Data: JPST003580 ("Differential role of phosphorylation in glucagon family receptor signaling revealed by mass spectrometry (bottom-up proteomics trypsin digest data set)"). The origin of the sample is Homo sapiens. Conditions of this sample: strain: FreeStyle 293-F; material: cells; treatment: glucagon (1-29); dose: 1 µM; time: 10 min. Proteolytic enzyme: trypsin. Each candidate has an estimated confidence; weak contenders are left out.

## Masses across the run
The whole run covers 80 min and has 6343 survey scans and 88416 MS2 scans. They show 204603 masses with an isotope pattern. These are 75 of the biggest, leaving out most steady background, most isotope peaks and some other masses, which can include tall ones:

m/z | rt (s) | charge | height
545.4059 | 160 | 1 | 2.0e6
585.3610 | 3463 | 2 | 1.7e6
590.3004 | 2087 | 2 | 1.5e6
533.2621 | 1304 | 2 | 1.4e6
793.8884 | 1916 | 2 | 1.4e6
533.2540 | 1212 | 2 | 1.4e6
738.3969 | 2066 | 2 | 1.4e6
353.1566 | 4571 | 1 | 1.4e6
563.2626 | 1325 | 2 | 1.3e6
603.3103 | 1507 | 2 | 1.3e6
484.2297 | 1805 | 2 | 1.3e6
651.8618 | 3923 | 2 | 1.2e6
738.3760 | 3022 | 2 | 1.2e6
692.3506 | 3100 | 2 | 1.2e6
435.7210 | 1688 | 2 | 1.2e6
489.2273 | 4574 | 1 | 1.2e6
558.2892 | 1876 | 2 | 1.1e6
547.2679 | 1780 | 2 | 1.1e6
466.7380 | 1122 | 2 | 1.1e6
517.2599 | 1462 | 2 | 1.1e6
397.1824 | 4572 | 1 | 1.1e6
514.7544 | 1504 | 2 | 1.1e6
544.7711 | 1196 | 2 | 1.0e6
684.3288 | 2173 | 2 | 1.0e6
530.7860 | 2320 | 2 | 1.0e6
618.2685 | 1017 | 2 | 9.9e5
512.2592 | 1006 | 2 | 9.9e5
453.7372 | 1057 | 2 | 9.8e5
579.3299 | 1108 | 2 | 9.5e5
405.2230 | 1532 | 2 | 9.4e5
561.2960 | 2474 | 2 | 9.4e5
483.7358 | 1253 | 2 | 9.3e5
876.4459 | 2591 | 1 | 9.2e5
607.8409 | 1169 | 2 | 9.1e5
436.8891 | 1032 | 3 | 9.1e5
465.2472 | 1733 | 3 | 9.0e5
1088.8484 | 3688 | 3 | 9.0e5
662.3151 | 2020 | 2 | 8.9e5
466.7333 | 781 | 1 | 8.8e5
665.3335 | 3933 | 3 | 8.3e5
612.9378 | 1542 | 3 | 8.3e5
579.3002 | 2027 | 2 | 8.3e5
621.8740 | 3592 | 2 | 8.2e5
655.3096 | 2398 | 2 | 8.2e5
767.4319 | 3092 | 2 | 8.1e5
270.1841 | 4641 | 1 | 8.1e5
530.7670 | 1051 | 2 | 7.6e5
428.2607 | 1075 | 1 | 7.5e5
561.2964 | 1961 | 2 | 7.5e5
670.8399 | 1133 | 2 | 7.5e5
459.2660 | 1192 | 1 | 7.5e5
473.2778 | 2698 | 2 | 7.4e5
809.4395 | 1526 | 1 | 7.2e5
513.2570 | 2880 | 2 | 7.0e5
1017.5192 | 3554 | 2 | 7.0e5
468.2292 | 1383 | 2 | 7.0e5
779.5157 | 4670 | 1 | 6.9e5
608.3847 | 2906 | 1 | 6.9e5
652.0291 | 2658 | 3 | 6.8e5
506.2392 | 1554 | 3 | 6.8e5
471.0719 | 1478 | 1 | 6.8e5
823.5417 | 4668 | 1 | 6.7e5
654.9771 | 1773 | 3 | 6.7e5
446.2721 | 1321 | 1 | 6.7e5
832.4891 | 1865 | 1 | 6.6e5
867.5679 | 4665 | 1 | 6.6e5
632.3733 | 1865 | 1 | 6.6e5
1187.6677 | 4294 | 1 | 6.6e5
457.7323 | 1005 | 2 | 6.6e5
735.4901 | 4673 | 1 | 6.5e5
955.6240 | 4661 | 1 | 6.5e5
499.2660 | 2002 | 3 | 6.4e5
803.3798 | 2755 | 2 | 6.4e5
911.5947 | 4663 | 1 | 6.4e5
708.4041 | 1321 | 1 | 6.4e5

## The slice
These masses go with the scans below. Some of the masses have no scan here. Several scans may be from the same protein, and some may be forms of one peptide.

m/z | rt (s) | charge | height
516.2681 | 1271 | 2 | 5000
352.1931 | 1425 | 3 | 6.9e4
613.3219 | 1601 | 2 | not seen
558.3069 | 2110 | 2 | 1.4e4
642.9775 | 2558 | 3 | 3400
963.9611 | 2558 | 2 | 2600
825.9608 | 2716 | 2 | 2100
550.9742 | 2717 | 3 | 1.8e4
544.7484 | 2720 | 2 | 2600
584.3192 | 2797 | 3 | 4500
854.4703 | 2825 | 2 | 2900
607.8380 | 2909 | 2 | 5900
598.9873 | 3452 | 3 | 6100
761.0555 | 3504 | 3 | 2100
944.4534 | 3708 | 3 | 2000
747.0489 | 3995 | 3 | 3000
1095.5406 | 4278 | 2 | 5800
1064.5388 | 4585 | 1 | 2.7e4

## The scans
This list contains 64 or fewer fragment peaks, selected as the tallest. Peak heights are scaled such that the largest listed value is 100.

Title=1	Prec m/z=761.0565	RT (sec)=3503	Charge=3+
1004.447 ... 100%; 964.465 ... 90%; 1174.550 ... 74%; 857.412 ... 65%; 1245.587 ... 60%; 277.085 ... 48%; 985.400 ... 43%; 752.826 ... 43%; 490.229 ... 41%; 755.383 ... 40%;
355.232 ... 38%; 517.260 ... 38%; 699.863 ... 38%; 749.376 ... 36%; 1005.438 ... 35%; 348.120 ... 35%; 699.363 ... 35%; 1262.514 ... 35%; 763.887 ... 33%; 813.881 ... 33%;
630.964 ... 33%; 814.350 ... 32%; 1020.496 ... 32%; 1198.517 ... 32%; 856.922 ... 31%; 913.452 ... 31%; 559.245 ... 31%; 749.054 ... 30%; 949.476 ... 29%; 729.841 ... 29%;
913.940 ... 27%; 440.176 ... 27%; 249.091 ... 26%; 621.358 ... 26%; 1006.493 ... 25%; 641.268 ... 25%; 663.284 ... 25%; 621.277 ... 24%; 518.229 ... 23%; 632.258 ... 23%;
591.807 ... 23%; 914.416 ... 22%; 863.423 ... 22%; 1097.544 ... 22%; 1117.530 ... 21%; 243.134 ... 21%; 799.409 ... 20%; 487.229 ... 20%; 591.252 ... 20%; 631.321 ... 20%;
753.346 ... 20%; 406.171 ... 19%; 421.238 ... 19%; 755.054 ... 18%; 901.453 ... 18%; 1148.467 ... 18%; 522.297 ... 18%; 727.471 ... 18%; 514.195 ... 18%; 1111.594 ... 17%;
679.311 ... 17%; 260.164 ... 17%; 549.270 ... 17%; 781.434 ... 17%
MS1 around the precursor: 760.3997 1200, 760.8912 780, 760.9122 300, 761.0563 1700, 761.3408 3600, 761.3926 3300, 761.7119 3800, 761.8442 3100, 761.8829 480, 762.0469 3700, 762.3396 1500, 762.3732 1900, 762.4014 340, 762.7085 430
Assignments:
517.260 → y5
814.350 → y7
1097.544 → y10
549.270 → y10++
913.452 → y17++
1020.496 → y19++
355.232 → b3
755.054 → prec-H2O+++
755.383 → prec-NH3+++
Likeliest peptide: QLLTTVDDGIQAIVHC[+57.0215]PDTGK
Est. probability: 50%
Runners-up: none

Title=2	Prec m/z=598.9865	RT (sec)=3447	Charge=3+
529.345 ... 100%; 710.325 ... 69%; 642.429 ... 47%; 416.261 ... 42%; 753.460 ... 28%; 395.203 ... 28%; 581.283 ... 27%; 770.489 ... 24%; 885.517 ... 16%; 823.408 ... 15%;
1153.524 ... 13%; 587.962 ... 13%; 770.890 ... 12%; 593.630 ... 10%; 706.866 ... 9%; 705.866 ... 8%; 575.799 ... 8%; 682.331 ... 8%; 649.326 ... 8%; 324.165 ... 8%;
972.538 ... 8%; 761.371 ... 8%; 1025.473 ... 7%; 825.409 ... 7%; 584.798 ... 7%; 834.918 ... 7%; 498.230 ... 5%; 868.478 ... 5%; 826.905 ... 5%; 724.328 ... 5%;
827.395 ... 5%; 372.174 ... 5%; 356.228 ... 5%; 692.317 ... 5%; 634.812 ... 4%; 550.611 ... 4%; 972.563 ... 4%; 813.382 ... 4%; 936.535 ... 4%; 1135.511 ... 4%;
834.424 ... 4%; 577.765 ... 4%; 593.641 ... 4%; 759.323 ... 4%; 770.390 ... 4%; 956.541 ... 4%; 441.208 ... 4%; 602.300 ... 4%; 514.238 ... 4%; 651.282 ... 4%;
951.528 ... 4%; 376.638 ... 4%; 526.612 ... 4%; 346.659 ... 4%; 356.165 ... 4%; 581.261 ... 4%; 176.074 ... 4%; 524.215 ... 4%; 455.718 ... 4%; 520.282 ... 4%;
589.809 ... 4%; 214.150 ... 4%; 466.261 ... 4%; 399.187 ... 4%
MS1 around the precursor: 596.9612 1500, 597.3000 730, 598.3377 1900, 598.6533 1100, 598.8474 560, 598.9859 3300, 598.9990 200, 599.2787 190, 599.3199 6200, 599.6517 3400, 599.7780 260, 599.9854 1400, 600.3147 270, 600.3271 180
Assignments:
416.261 → y3
529.345 → y4
642.429 → y5
770.489 → y6
885.517 → y7
972.538 → y8
324.165 → b3
395.203 → b4
581.283 → b5
710.325 → b6
823.408 → b7
455.718 → b8++
1025.473 → b9
1153.524 → b10
753.460 → y6-NH3
692.317 → b6-H2O
346.659 → b6-H2O++
1135.511 → b10-H2O
682.331 → a6
Likeliest peptide: SVHAWEISDQLLQIR
Est. probability: 99%
Runners-up: none

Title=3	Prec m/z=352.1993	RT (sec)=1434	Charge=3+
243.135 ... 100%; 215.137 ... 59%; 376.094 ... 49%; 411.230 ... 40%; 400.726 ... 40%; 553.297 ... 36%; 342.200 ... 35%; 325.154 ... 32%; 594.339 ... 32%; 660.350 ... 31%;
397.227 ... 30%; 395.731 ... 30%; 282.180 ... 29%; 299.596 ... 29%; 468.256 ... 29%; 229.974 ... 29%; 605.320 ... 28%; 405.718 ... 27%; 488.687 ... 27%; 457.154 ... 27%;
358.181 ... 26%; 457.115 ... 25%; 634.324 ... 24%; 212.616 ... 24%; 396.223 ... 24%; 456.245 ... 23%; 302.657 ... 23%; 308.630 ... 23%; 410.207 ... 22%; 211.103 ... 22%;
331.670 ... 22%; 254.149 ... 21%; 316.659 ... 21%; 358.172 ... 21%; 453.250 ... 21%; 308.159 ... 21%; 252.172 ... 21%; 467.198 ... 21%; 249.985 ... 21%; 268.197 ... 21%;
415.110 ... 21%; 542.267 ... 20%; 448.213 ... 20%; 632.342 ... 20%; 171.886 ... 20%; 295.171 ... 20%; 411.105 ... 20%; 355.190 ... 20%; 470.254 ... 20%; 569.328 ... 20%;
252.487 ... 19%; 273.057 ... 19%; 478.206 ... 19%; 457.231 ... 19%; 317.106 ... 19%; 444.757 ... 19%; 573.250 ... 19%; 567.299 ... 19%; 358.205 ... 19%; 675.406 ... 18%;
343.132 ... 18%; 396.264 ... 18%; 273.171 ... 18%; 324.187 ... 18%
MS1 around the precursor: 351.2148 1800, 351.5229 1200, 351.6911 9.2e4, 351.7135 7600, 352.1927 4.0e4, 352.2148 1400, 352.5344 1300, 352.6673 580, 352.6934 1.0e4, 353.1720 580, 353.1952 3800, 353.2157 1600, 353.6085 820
Assignments: -
Likeliest peptide: no peptide assigned

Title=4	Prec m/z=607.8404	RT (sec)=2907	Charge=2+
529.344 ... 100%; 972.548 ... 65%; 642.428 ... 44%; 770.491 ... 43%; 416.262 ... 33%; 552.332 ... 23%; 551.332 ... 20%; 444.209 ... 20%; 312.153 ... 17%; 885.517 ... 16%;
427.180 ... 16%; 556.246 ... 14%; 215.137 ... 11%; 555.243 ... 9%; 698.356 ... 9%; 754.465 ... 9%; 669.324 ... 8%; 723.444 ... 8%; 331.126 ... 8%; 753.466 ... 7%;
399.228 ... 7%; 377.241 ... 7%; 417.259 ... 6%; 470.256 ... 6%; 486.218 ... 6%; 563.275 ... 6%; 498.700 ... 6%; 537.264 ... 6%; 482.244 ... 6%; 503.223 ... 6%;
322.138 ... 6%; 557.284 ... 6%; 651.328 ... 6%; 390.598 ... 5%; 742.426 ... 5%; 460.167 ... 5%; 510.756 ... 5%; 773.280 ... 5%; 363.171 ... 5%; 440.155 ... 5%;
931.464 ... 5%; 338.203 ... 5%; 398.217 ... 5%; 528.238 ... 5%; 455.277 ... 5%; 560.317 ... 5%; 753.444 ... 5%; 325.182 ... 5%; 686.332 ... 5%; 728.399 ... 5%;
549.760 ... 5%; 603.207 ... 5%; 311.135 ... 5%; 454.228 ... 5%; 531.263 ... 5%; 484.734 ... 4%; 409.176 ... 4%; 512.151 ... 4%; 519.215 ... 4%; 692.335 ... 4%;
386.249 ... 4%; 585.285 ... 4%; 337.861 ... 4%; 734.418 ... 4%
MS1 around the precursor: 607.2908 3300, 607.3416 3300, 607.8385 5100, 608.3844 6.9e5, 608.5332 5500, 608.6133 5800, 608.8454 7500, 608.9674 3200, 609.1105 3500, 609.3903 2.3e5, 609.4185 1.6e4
Against scan 2, this peptide measures about 580.27 Da lighter. Recurring here: that scan's y3, y4, y5, y6, y7 and y8.
Assignments:
416.262 → y3
529.344 → y4
642.428 → y5
770.491 → y6
885.517 → y7
972.548 → y8
686.332 → b6
399.228 → y3-NH3
753.466 → y6-NH3
377.241 → y6-NH3++
312.153 → b3-H2O
427.180 → b4-H2O
555.243 → b5-H2O
215.137 → a2
331.126 → internal-SDQ
444.209 → internal-ISDQ
Likeliest peptide: EISDQLLQIR
Est. probability: 99%
Runners-up: none

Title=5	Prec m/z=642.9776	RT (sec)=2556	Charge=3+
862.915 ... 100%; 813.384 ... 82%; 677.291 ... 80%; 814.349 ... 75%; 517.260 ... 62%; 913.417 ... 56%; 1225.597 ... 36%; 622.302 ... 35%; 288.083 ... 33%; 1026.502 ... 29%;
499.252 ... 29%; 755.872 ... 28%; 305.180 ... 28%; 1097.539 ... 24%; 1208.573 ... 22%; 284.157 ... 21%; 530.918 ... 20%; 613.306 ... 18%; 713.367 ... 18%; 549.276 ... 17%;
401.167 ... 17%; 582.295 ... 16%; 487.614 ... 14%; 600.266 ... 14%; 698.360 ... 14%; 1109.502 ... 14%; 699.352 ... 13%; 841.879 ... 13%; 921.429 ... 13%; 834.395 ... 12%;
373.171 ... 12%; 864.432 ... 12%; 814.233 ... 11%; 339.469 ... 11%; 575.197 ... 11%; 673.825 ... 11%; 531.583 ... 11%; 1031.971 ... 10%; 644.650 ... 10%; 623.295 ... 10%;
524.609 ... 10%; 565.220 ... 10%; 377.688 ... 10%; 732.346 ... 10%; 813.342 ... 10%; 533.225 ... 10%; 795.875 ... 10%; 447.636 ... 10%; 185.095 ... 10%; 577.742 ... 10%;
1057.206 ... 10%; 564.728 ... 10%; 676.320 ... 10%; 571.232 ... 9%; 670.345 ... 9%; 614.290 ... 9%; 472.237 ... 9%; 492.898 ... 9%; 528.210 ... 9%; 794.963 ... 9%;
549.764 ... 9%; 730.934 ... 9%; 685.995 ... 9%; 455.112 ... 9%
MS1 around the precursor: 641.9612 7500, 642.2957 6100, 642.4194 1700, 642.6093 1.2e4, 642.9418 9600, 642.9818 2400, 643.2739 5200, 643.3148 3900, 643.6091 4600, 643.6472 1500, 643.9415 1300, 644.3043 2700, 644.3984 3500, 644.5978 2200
Assignments:
305.180 → y3
517.260 → y5
677.291 → y6
814.349 → y7
913.417 → y8
1026.502 → y9
1097.539 → y10
549.276 → y10++
1225.597 → y11
613.306 → y11++
698.360 → y13++
755.872 → y14++
813.384 → y15++
862.915 → y16++
499.252 → y5-H2O
1208.573 → y11-NH3
185.095 → b2-H2O
284.157 → b3-H2O
571.232 → b6-H2O
288.083 → internal-DDG
401.167 → internal-DDGI
Likeliest peptide: TTVDDGIQAIVHC[+57.0215]PDTGK
Est. probability: 99%
Runners-up: none

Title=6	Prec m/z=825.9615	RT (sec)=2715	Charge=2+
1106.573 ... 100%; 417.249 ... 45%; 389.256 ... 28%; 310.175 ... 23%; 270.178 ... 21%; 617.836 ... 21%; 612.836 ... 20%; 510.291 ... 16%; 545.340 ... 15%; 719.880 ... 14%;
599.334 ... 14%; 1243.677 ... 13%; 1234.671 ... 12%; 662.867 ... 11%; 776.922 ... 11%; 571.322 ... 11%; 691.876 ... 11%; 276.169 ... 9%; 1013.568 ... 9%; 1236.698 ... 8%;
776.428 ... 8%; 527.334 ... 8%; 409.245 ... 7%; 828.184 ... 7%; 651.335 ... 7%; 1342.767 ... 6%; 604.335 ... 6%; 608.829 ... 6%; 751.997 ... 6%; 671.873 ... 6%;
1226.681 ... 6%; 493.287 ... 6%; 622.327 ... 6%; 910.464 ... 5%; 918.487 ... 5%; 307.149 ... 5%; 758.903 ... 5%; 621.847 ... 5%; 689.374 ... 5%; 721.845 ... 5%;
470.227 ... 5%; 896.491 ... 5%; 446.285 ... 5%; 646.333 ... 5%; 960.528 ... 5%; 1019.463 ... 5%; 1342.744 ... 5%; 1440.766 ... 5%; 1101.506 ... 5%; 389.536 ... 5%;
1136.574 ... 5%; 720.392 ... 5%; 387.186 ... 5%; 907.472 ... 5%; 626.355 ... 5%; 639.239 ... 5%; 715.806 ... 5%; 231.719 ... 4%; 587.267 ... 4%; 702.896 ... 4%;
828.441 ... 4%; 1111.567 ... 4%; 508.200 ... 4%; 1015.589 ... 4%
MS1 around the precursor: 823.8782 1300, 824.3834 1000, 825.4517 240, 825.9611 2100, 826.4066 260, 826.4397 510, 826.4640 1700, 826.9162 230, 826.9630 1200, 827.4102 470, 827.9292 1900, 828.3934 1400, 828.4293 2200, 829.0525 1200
Assignments:
310.175 → y2
409.245 → y3
510.291 → y4
1106.573 → y9
1234.671 → y10
617.836 → y10++
719.880 → y12++
776.428 → y13++
270.178 → b3
417.249 → b4
545.340 → b5
1013.568 → b9
571.322 → b10++
621.847 → b11++
608.829 → y10-H2O++
527.334 → b5-H2O
612.836 → b11-H2O++
662.867 → b12-NH3++
389.256 → a4
276.169 → internal-FK
Likeliest peptide: VIGFKPEEIQTVYK
Est. probability: 99%
Runners-up: none

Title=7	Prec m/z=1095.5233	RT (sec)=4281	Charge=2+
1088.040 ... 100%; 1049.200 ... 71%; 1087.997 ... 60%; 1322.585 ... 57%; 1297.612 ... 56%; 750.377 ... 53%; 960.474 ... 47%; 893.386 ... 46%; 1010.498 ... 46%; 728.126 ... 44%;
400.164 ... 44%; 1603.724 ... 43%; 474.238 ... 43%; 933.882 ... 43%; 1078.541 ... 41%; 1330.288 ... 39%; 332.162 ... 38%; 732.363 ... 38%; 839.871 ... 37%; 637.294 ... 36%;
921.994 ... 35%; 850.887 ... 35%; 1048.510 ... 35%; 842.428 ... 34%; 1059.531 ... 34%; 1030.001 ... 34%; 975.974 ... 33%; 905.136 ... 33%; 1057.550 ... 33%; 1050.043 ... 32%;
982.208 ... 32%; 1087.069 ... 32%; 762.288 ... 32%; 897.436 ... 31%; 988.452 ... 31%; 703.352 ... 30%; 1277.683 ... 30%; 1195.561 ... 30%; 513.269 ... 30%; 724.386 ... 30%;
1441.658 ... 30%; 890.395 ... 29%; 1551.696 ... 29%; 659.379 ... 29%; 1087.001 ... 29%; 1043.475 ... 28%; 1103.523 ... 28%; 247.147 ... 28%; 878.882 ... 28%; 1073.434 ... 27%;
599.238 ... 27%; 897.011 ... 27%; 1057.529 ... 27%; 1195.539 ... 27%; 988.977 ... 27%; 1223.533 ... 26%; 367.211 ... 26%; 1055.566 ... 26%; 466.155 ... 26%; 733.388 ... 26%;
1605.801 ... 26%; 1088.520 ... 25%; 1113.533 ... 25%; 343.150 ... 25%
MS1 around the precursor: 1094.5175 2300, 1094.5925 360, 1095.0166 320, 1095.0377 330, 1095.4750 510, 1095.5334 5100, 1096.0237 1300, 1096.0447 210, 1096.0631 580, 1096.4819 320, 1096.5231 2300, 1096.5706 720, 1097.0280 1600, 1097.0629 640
Assignments:
513.269 → y4
842.428 → y7
1603.724 → y13
474.238 → b4
750.377 → b6
343.150 → b3-H2O
732.363 → b6-H2O
1087.001 → prec-NH3++
Likeliest peptide: LC[+57.0215]SIIYPEENEVTEFFVT
Est. probability: 70%
Runners-up: none

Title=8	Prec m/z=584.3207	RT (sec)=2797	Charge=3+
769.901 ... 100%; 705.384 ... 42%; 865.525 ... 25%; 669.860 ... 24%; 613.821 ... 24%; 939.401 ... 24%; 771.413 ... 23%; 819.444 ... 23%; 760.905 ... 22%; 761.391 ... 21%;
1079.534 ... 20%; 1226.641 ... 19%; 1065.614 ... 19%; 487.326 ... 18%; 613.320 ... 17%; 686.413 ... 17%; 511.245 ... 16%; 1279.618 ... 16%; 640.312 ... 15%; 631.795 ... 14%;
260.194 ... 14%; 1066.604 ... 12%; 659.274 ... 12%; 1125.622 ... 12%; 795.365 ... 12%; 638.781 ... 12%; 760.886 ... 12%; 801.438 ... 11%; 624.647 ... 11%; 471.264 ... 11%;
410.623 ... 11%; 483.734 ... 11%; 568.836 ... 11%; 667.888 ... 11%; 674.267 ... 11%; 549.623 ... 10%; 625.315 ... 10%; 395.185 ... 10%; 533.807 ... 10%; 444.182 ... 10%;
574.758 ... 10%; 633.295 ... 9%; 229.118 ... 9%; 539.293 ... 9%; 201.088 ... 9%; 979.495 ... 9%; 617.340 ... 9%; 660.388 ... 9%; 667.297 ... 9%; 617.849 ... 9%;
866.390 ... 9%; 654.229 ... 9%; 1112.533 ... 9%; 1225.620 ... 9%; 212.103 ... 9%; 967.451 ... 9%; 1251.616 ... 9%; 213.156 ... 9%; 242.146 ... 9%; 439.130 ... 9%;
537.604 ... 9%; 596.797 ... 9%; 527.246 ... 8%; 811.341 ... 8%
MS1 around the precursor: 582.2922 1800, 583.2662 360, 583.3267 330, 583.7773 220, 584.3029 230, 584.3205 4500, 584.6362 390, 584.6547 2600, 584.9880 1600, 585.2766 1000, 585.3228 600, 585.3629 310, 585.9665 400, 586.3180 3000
Assignments:
260.194 → y2
487.326 → y4
865.525 → y7
1065.614 → y9
1225.620 → y10
613.320 → y10++
669.860 → y11++
705.384 → y12++
769.901 → y13++
819.444 → y14++
213.156 → b2
760.905 → y13-H2O++
761.391 → y13-NH3++
613.821 → y10++ isotope
Likeliest peptide: LVEALC[+57.0215]AEHQINLIK
Est. probability: 99%
Runners-up: none

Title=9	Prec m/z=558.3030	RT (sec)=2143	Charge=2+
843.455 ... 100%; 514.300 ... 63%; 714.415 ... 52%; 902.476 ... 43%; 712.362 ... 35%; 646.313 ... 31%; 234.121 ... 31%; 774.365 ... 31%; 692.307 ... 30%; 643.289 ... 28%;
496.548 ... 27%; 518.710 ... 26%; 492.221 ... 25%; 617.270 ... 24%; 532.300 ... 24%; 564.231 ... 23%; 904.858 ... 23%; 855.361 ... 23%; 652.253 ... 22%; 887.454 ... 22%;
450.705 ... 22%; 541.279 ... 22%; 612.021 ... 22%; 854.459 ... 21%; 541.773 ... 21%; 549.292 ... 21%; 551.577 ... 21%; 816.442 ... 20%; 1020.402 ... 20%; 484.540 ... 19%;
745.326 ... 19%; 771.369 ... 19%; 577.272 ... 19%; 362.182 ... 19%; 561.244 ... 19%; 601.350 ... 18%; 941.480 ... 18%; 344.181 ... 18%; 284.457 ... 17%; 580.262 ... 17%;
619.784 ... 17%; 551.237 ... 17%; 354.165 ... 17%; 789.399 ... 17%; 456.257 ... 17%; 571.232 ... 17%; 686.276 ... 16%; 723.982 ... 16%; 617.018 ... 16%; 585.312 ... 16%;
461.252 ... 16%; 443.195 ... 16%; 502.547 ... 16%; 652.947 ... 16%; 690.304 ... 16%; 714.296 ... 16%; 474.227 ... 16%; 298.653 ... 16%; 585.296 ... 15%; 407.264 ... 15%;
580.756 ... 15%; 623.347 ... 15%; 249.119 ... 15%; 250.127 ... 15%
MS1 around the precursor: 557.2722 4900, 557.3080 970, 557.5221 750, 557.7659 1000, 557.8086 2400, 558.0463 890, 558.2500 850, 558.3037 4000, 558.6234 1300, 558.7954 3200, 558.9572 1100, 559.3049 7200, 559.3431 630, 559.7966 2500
Assignments:
789.399 → y6
902.476 → y7
456.257 → b3
585.296 → b4
771.369 → b5
941.480 → b7
549.292 → prec-H2O++
Likeliest peptide: [+57.0215]-RLEEWLGR
Est. probability: 30%
Runners-up: none

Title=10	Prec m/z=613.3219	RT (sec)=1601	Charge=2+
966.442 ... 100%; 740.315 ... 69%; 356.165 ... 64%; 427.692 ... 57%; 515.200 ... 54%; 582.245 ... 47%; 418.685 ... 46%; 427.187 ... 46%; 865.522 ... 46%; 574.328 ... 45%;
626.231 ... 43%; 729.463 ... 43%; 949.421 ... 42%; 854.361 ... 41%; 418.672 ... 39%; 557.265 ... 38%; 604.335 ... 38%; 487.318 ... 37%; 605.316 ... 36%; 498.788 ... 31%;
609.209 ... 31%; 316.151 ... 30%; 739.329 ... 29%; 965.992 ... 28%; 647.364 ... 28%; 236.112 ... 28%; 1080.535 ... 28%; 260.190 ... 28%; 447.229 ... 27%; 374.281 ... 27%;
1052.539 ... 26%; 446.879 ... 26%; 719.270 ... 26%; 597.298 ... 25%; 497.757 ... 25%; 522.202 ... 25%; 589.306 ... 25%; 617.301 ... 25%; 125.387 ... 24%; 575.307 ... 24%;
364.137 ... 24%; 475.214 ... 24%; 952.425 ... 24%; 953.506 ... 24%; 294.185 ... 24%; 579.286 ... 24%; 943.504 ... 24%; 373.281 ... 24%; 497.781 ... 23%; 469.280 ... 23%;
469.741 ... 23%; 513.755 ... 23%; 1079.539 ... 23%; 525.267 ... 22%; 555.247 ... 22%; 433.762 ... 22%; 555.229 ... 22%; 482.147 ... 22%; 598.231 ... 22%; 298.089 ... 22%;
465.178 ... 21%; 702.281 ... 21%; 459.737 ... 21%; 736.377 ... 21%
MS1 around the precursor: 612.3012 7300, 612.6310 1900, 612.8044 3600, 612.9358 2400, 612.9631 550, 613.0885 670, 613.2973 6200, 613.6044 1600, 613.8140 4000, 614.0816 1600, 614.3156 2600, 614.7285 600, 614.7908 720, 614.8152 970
Assignments:
373.281 → y3
487.318 → y4
865.522 → y7
497.781 → y8++
626.231 → b5
739.329 → b6
427.187 → b7++
966.442 → b8
1079.539 → b9
609.209 → b5-NH3
418.672 → b7-NH3++
949.421 → b8-NH3
475.214 → b8-NH3++
1080.535 → b9 isotope
Likeliest peptide: C[+57.0215]AEHQINLIK
Est. probability: 99%
Runners-up: none

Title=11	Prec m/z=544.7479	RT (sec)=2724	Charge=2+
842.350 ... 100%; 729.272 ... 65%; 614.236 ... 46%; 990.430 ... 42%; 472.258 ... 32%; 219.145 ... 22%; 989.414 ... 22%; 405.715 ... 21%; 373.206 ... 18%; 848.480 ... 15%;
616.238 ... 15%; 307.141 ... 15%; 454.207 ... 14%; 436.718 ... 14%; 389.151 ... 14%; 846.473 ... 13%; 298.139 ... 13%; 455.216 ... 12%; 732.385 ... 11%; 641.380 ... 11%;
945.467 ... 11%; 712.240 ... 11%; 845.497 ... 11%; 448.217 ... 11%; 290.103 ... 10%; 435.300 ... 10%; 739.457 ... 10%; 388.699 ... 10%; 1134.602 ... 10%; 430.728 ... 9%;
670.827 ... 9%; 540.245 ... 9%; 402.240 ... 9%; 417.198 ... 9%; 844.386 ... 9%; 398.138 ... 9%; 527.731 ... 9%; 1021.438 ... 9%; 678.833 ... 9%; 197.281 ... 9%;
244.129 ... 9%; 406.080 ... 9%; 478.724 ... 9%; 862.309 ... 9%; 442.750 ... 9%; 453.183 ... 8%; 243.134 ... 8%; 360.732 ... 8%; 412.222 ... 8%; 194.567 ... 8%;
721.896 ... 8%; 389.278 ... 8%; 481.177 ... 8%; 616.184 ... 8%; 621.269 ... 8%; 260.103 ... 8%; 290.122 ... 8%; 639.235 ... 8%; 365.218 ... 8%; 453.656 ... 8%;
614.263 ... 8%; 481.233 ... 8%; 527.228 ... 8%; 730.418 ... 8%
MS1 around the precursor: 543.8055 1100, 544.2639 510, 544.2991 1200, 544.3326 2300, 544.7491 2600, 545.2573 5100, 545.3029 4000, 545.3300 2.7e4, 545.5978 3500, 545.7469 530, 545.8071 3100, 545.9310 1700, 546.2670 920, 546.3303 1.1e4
Assignments:
307.141 → y2
454.207 → y3
614.236 → y4
729.272 → y5
842.350 → y6
989.414 → y7
290.122 → y2-NH3
712.240 → y5-NH3
219.145 → a2
Likeliest peptide: VFLDC[+57.0215]FC[+57.0215]K
Est. probability: 99%
Runners-up: none

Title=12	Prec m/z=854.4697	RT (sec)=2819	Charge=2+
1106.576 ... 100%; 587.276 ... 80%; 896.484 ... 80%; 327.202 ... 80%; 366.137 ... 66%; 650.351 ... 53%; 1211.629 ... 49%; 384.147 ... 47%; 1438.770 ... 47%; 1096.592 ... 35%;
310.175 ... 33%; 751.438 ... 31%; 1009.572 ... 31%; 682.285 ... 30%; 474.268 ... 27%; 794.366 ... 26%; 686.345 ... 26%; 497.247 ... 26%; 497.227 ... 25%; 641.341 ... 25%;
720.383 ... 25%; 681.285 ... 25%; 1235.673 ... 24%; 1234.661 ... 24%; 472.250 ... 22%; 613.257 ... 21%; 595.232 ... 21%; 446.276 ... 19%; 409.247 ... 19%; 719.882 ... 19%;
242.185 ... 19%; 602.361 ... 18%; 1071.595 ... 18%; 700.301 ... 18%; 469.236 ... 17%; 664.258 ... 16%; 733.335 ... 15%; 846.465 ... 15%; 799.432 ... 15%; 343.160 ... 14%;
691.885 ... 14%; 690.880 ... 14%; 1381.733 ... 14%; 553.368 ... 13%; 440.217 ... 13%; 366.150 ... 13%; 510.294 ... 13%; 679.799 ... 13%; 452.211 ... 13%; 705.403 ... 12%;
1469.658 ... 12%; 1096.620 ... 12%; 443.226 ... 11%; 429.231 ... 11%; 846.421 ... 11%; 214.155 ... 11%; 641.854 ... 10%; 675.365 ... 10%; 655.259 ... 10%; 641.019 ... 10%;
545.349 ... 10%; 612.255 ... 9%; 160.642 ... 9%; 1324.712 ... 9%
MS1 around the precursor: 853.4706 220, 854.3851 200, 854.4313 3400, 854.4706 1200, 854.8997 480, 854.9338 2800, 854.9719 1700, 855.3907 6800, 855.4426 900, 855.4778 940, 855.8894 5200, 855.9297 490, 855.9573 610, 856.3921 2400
Against scan 6, this peptide measures about 57.02 Da heavier. Recurring here: that scan's y2, y3, y4, y9, y10 and y12++. Moved by the same mass, divided by the ion's charge: scan 6's b3 to 327.202, b4 to 474.268, b5 to 602.361, b11++ to 650.351.
Assignments:
310.175 → y2
409.247 → y3
510.294 → y4
751.438 → y6
1106.576 → y9
1234.661 → y10
1381.733 → y11
1438.770 → y12
719.882 → y12++
327.202 → b3
474.268 → b4
602.361 → b5
650.351 → b11++
641.341 → b11-H2O++
690.880 → b12-H2O++
242.185 → a2
446.276 → a4
720.383 → y12++ isotope
1235.673 → y10 isotope
Likeliest peptide: [+57.0215]-VIGFKPEEIQTVYK
Est. probability: 75%
Runners-up: none

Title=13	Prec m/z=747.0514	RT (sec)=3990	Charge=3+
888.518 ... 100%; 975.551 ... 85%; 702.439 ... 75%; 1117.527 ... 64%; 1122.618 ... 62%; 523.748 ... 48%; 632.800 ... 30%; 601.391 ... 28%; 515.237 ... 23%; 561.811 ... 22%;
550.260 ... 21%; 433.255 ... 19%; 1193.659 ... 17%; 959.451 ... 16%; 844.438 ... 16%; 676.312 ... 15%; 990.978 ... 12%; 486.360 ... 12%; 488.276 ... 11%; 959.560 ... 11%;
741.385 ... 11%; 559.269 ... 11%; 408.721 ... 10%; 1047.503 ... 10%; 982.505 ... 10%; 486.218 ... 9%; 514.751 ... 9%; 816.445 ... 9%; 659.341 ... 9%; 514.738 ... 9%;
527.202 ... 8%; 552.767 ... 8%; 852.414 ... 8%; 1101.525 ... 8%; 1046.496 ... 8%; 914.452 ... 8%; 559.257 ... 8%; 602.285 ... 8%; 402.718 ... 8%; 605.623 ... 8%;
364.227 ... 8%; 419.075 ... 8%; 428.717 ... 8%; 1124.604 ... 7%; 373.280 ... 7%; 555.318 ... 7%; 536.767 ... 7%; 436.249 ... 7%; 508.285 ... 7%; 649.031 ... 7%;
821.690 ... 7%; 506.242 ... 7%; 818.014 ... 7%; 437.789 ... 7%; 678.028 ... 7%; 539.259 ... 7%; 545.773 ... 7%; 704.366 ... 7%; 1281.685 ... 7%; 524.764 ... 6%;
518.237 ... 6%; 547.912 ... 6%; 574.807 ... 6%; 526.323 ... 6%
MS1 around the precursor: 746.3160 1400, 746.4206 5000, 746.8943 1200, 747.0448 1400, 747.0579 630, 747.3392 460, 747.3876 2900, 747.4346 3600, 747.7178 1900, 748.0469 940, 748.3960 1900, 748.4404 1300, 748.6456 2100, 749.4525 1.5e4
Assignments:
373.280 → y3
486.360 → y4
601.391 → y5
702.439 → y6
888.518 → y7
975.551 → y8
488.276 → y8++
1122.618 → y9
561.811 → y9++
1193.659 → y10
433.255 → b3
844.438 → b7
959.451 → b8
1046.496 → b9
523.748 → b9++
1117.527 → b10
559.269 → b10++
632.800 → b11++
676.312 → b12++
436.249 → y7-NH3++
514.738 → b9-H2O++
515.237 → b9-NH3++
550.260 → b10-H2O++
1047.503 → b9 isotope
Likeliest peptide: YIRPEGQDSAFSWTDLLLK
Est. probability: 99%
Runners-up: none

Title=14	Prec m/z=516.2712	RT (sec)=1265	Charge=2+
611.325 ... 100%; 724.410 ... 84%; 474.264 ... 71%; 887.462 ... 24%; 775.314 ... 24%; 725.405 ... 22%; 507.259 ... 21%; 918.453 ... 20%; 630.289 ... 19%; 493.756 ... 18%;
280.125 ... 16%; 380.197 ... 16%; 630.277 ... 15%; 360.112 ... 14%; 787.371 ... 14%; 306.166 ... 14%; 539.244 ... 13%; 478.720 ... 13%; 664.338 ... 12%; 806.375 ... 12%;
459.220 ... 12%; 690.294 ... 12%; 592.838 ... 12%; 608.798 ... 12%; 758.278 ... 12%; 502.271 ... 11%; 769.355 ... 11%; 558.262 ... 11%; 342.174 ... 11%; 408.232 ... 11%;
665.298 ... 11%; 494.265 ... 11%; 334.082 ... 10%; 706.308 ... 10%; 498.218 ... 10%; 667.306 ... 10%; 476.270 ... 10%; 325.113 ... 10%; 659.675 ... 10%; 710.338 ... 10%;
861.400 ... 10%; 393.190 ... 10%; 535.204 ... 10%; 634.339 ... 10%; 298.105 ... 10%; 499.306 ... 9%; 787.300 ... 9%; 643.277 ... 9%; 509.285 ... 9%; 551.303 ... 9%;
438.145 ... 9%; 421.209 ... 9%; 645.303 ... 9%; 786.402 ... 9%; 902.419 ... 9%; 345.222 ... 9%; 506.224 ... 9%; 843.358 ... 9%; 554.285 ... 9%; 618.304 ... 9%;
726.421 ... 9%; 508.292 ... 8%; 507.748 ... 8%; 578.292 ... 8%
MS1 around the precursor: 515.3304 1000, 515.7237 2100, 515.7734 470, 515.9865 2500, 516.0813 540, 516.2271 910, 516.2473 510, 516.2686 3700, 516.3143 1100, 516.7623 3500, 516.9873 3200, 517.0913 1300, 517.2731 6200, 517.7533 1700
Assignments:
345.222 → y3
474.264 → y4
611.325 → y5
306.166 → y5++
724.410 → y6
887.462 → y7
421.209 → b3
558.262 → b4
280.125 → a2
507.259 → prec-H2O++
507.748 → prec-NH3++
Likeliest peptide: [+57.0215]-SYIHEVAR
Est. probability: 70%
Runners-up: none

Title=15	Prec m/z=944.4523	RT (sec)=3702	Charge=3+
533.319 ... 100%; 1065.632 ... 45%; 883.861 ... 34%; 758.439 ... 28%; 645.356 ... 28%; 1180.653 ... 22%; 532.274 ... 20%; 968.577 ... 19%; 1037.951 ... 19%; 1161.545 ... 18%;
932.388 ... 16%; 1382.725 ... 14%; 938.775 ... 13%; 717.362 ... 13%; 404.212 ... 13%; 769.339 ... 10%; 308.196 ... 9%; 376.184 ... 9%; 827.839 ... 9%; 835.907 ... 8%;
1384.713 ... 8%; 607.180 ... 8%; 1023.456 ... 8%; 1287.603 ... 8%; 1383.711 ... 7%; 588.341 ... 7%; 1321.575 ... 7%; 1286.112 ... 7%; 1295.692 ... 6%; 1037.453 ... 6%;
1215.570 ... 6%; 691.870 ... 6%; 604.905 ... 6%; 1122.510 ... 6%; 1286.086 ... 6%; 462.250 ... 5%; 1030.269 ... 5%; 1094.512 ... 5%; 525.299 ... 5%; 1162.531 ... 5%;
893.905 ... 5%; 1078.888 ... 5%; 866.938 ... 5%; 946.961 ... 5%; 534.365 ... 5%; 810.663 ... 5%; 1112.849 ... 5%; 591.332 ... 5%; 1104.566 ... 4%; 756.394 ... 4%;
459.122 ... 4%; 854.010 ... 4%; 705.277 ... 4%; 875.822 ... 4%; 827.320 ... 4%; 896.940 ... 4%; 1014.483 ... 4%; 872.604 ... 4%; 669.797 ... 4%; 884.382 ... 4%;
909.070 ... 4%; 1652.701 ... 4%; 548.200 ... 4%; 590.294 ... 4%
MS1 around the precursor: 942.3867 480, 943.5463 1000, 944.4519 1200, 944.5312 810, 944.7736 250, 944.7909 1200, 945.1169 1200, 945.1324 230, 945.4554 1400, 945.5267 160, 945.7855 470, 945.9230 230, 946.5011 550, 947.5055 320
Assignments:
404.212 → y3
532.274 → y4
645.356 → y5
758.439 → y6
968.577 → y8
1065.632 → y9
533.319 → y9++
1180.653 → y10
1295.692 → y11
1382.725 → y12
691.870 → y12++
835.907 → y14++
1122.510 → y18++
1286.086 → y21++
376.184 → b3
588.341 → b5
1014.483 → b8
1161.545 → b9
1321.575 → b10
883.861 → b14++
932.388 → b15++
1037.453 → b17++
938.775 → prec-NH3+++
308.196 → internal-PPI
534.365 → internal-PPIIL
Likeliest peptide: LFDLVC[+57.0215]HEFC[+57.0215]QSDDPPIILQEQK
Est. probability: 99%
Runners-up: none

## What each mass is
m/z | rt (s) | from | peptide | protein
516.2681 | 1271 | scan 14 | [+57.0215]-SYIHEVAR (uncertain) | MYO1D, if the peptide is right
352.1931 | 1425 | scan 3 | unknown | -
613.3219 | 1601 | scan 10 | C[+57.0215]AEHQINLIK | RPS12
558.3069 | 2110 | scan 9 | [+57.0215]-RLEEWLGR (only a guess) | MARS1, if the peptide is right
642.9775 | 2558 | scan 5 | TTVDDGIQAIVHC[+57.0215]PDTGK | SAAL1
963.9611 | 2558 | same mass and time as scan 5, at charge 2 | TTVDDGIQAIVHC[+57.0215]PDTGK | SAAL1
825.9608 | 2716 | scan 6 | VIGFKPEEIQTVYK | MYO1D
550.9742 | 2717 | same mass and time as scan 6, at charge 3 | VIGFKPEEIQTVYK | MYO1D
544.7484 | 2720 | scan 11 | VFLDC[+57.0215]FC[+57.0215]K | UBR4
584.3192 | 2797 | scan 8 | LVEALC[+57.0215]AEHQINLIK | RPS12
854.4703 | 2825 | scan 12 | [+57.0215]-VIGFKPEEIQTVYK (uncertain) | MYO1D, if the peptide is right
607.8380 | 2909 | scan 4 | EISDQLLQIR | TNPO3
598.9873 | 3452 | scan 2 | SVHAWEISDQLLQIR | TNPO3
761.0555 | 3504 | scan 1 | QLLTTVDDGIQAIVHC[+57.0215]PDTGK (only a guess) | SAAL1, if the peptide is right
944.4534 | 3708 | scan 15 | LFDLVC[+57.0215]HEFC[+57.0215]QSDDPPIILQEQK | SAAL1
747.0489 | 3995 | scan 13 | YIRPEGQDSAFSWTDLLLK | MARS1
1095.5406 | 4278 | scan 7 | LC[+57.0215]SIIYPEENEVTEFFVT (uncertain) | UBR4, if the peptide is right
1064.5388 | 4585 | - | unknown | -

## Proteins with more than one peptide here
- Scans 2 and 4: 2 peptides of Transportin-3 (TNPO3, Q9Y5L0). These scans cover residues 40-54 of its 923 residues.
- Scans 5 and 15: 2 peptides of Protein SAAL1 (SAAL1, Q96ER3). These scans cover residues 275-292 and 298-320 of its 474 residues. Scan 1 may belong here too.
- Scans 8 and 10: 2 peptides of Small ribosomal subunit protein eS12 (RPS12, P25398). These scans cover residues 64-78 of its 132 residues.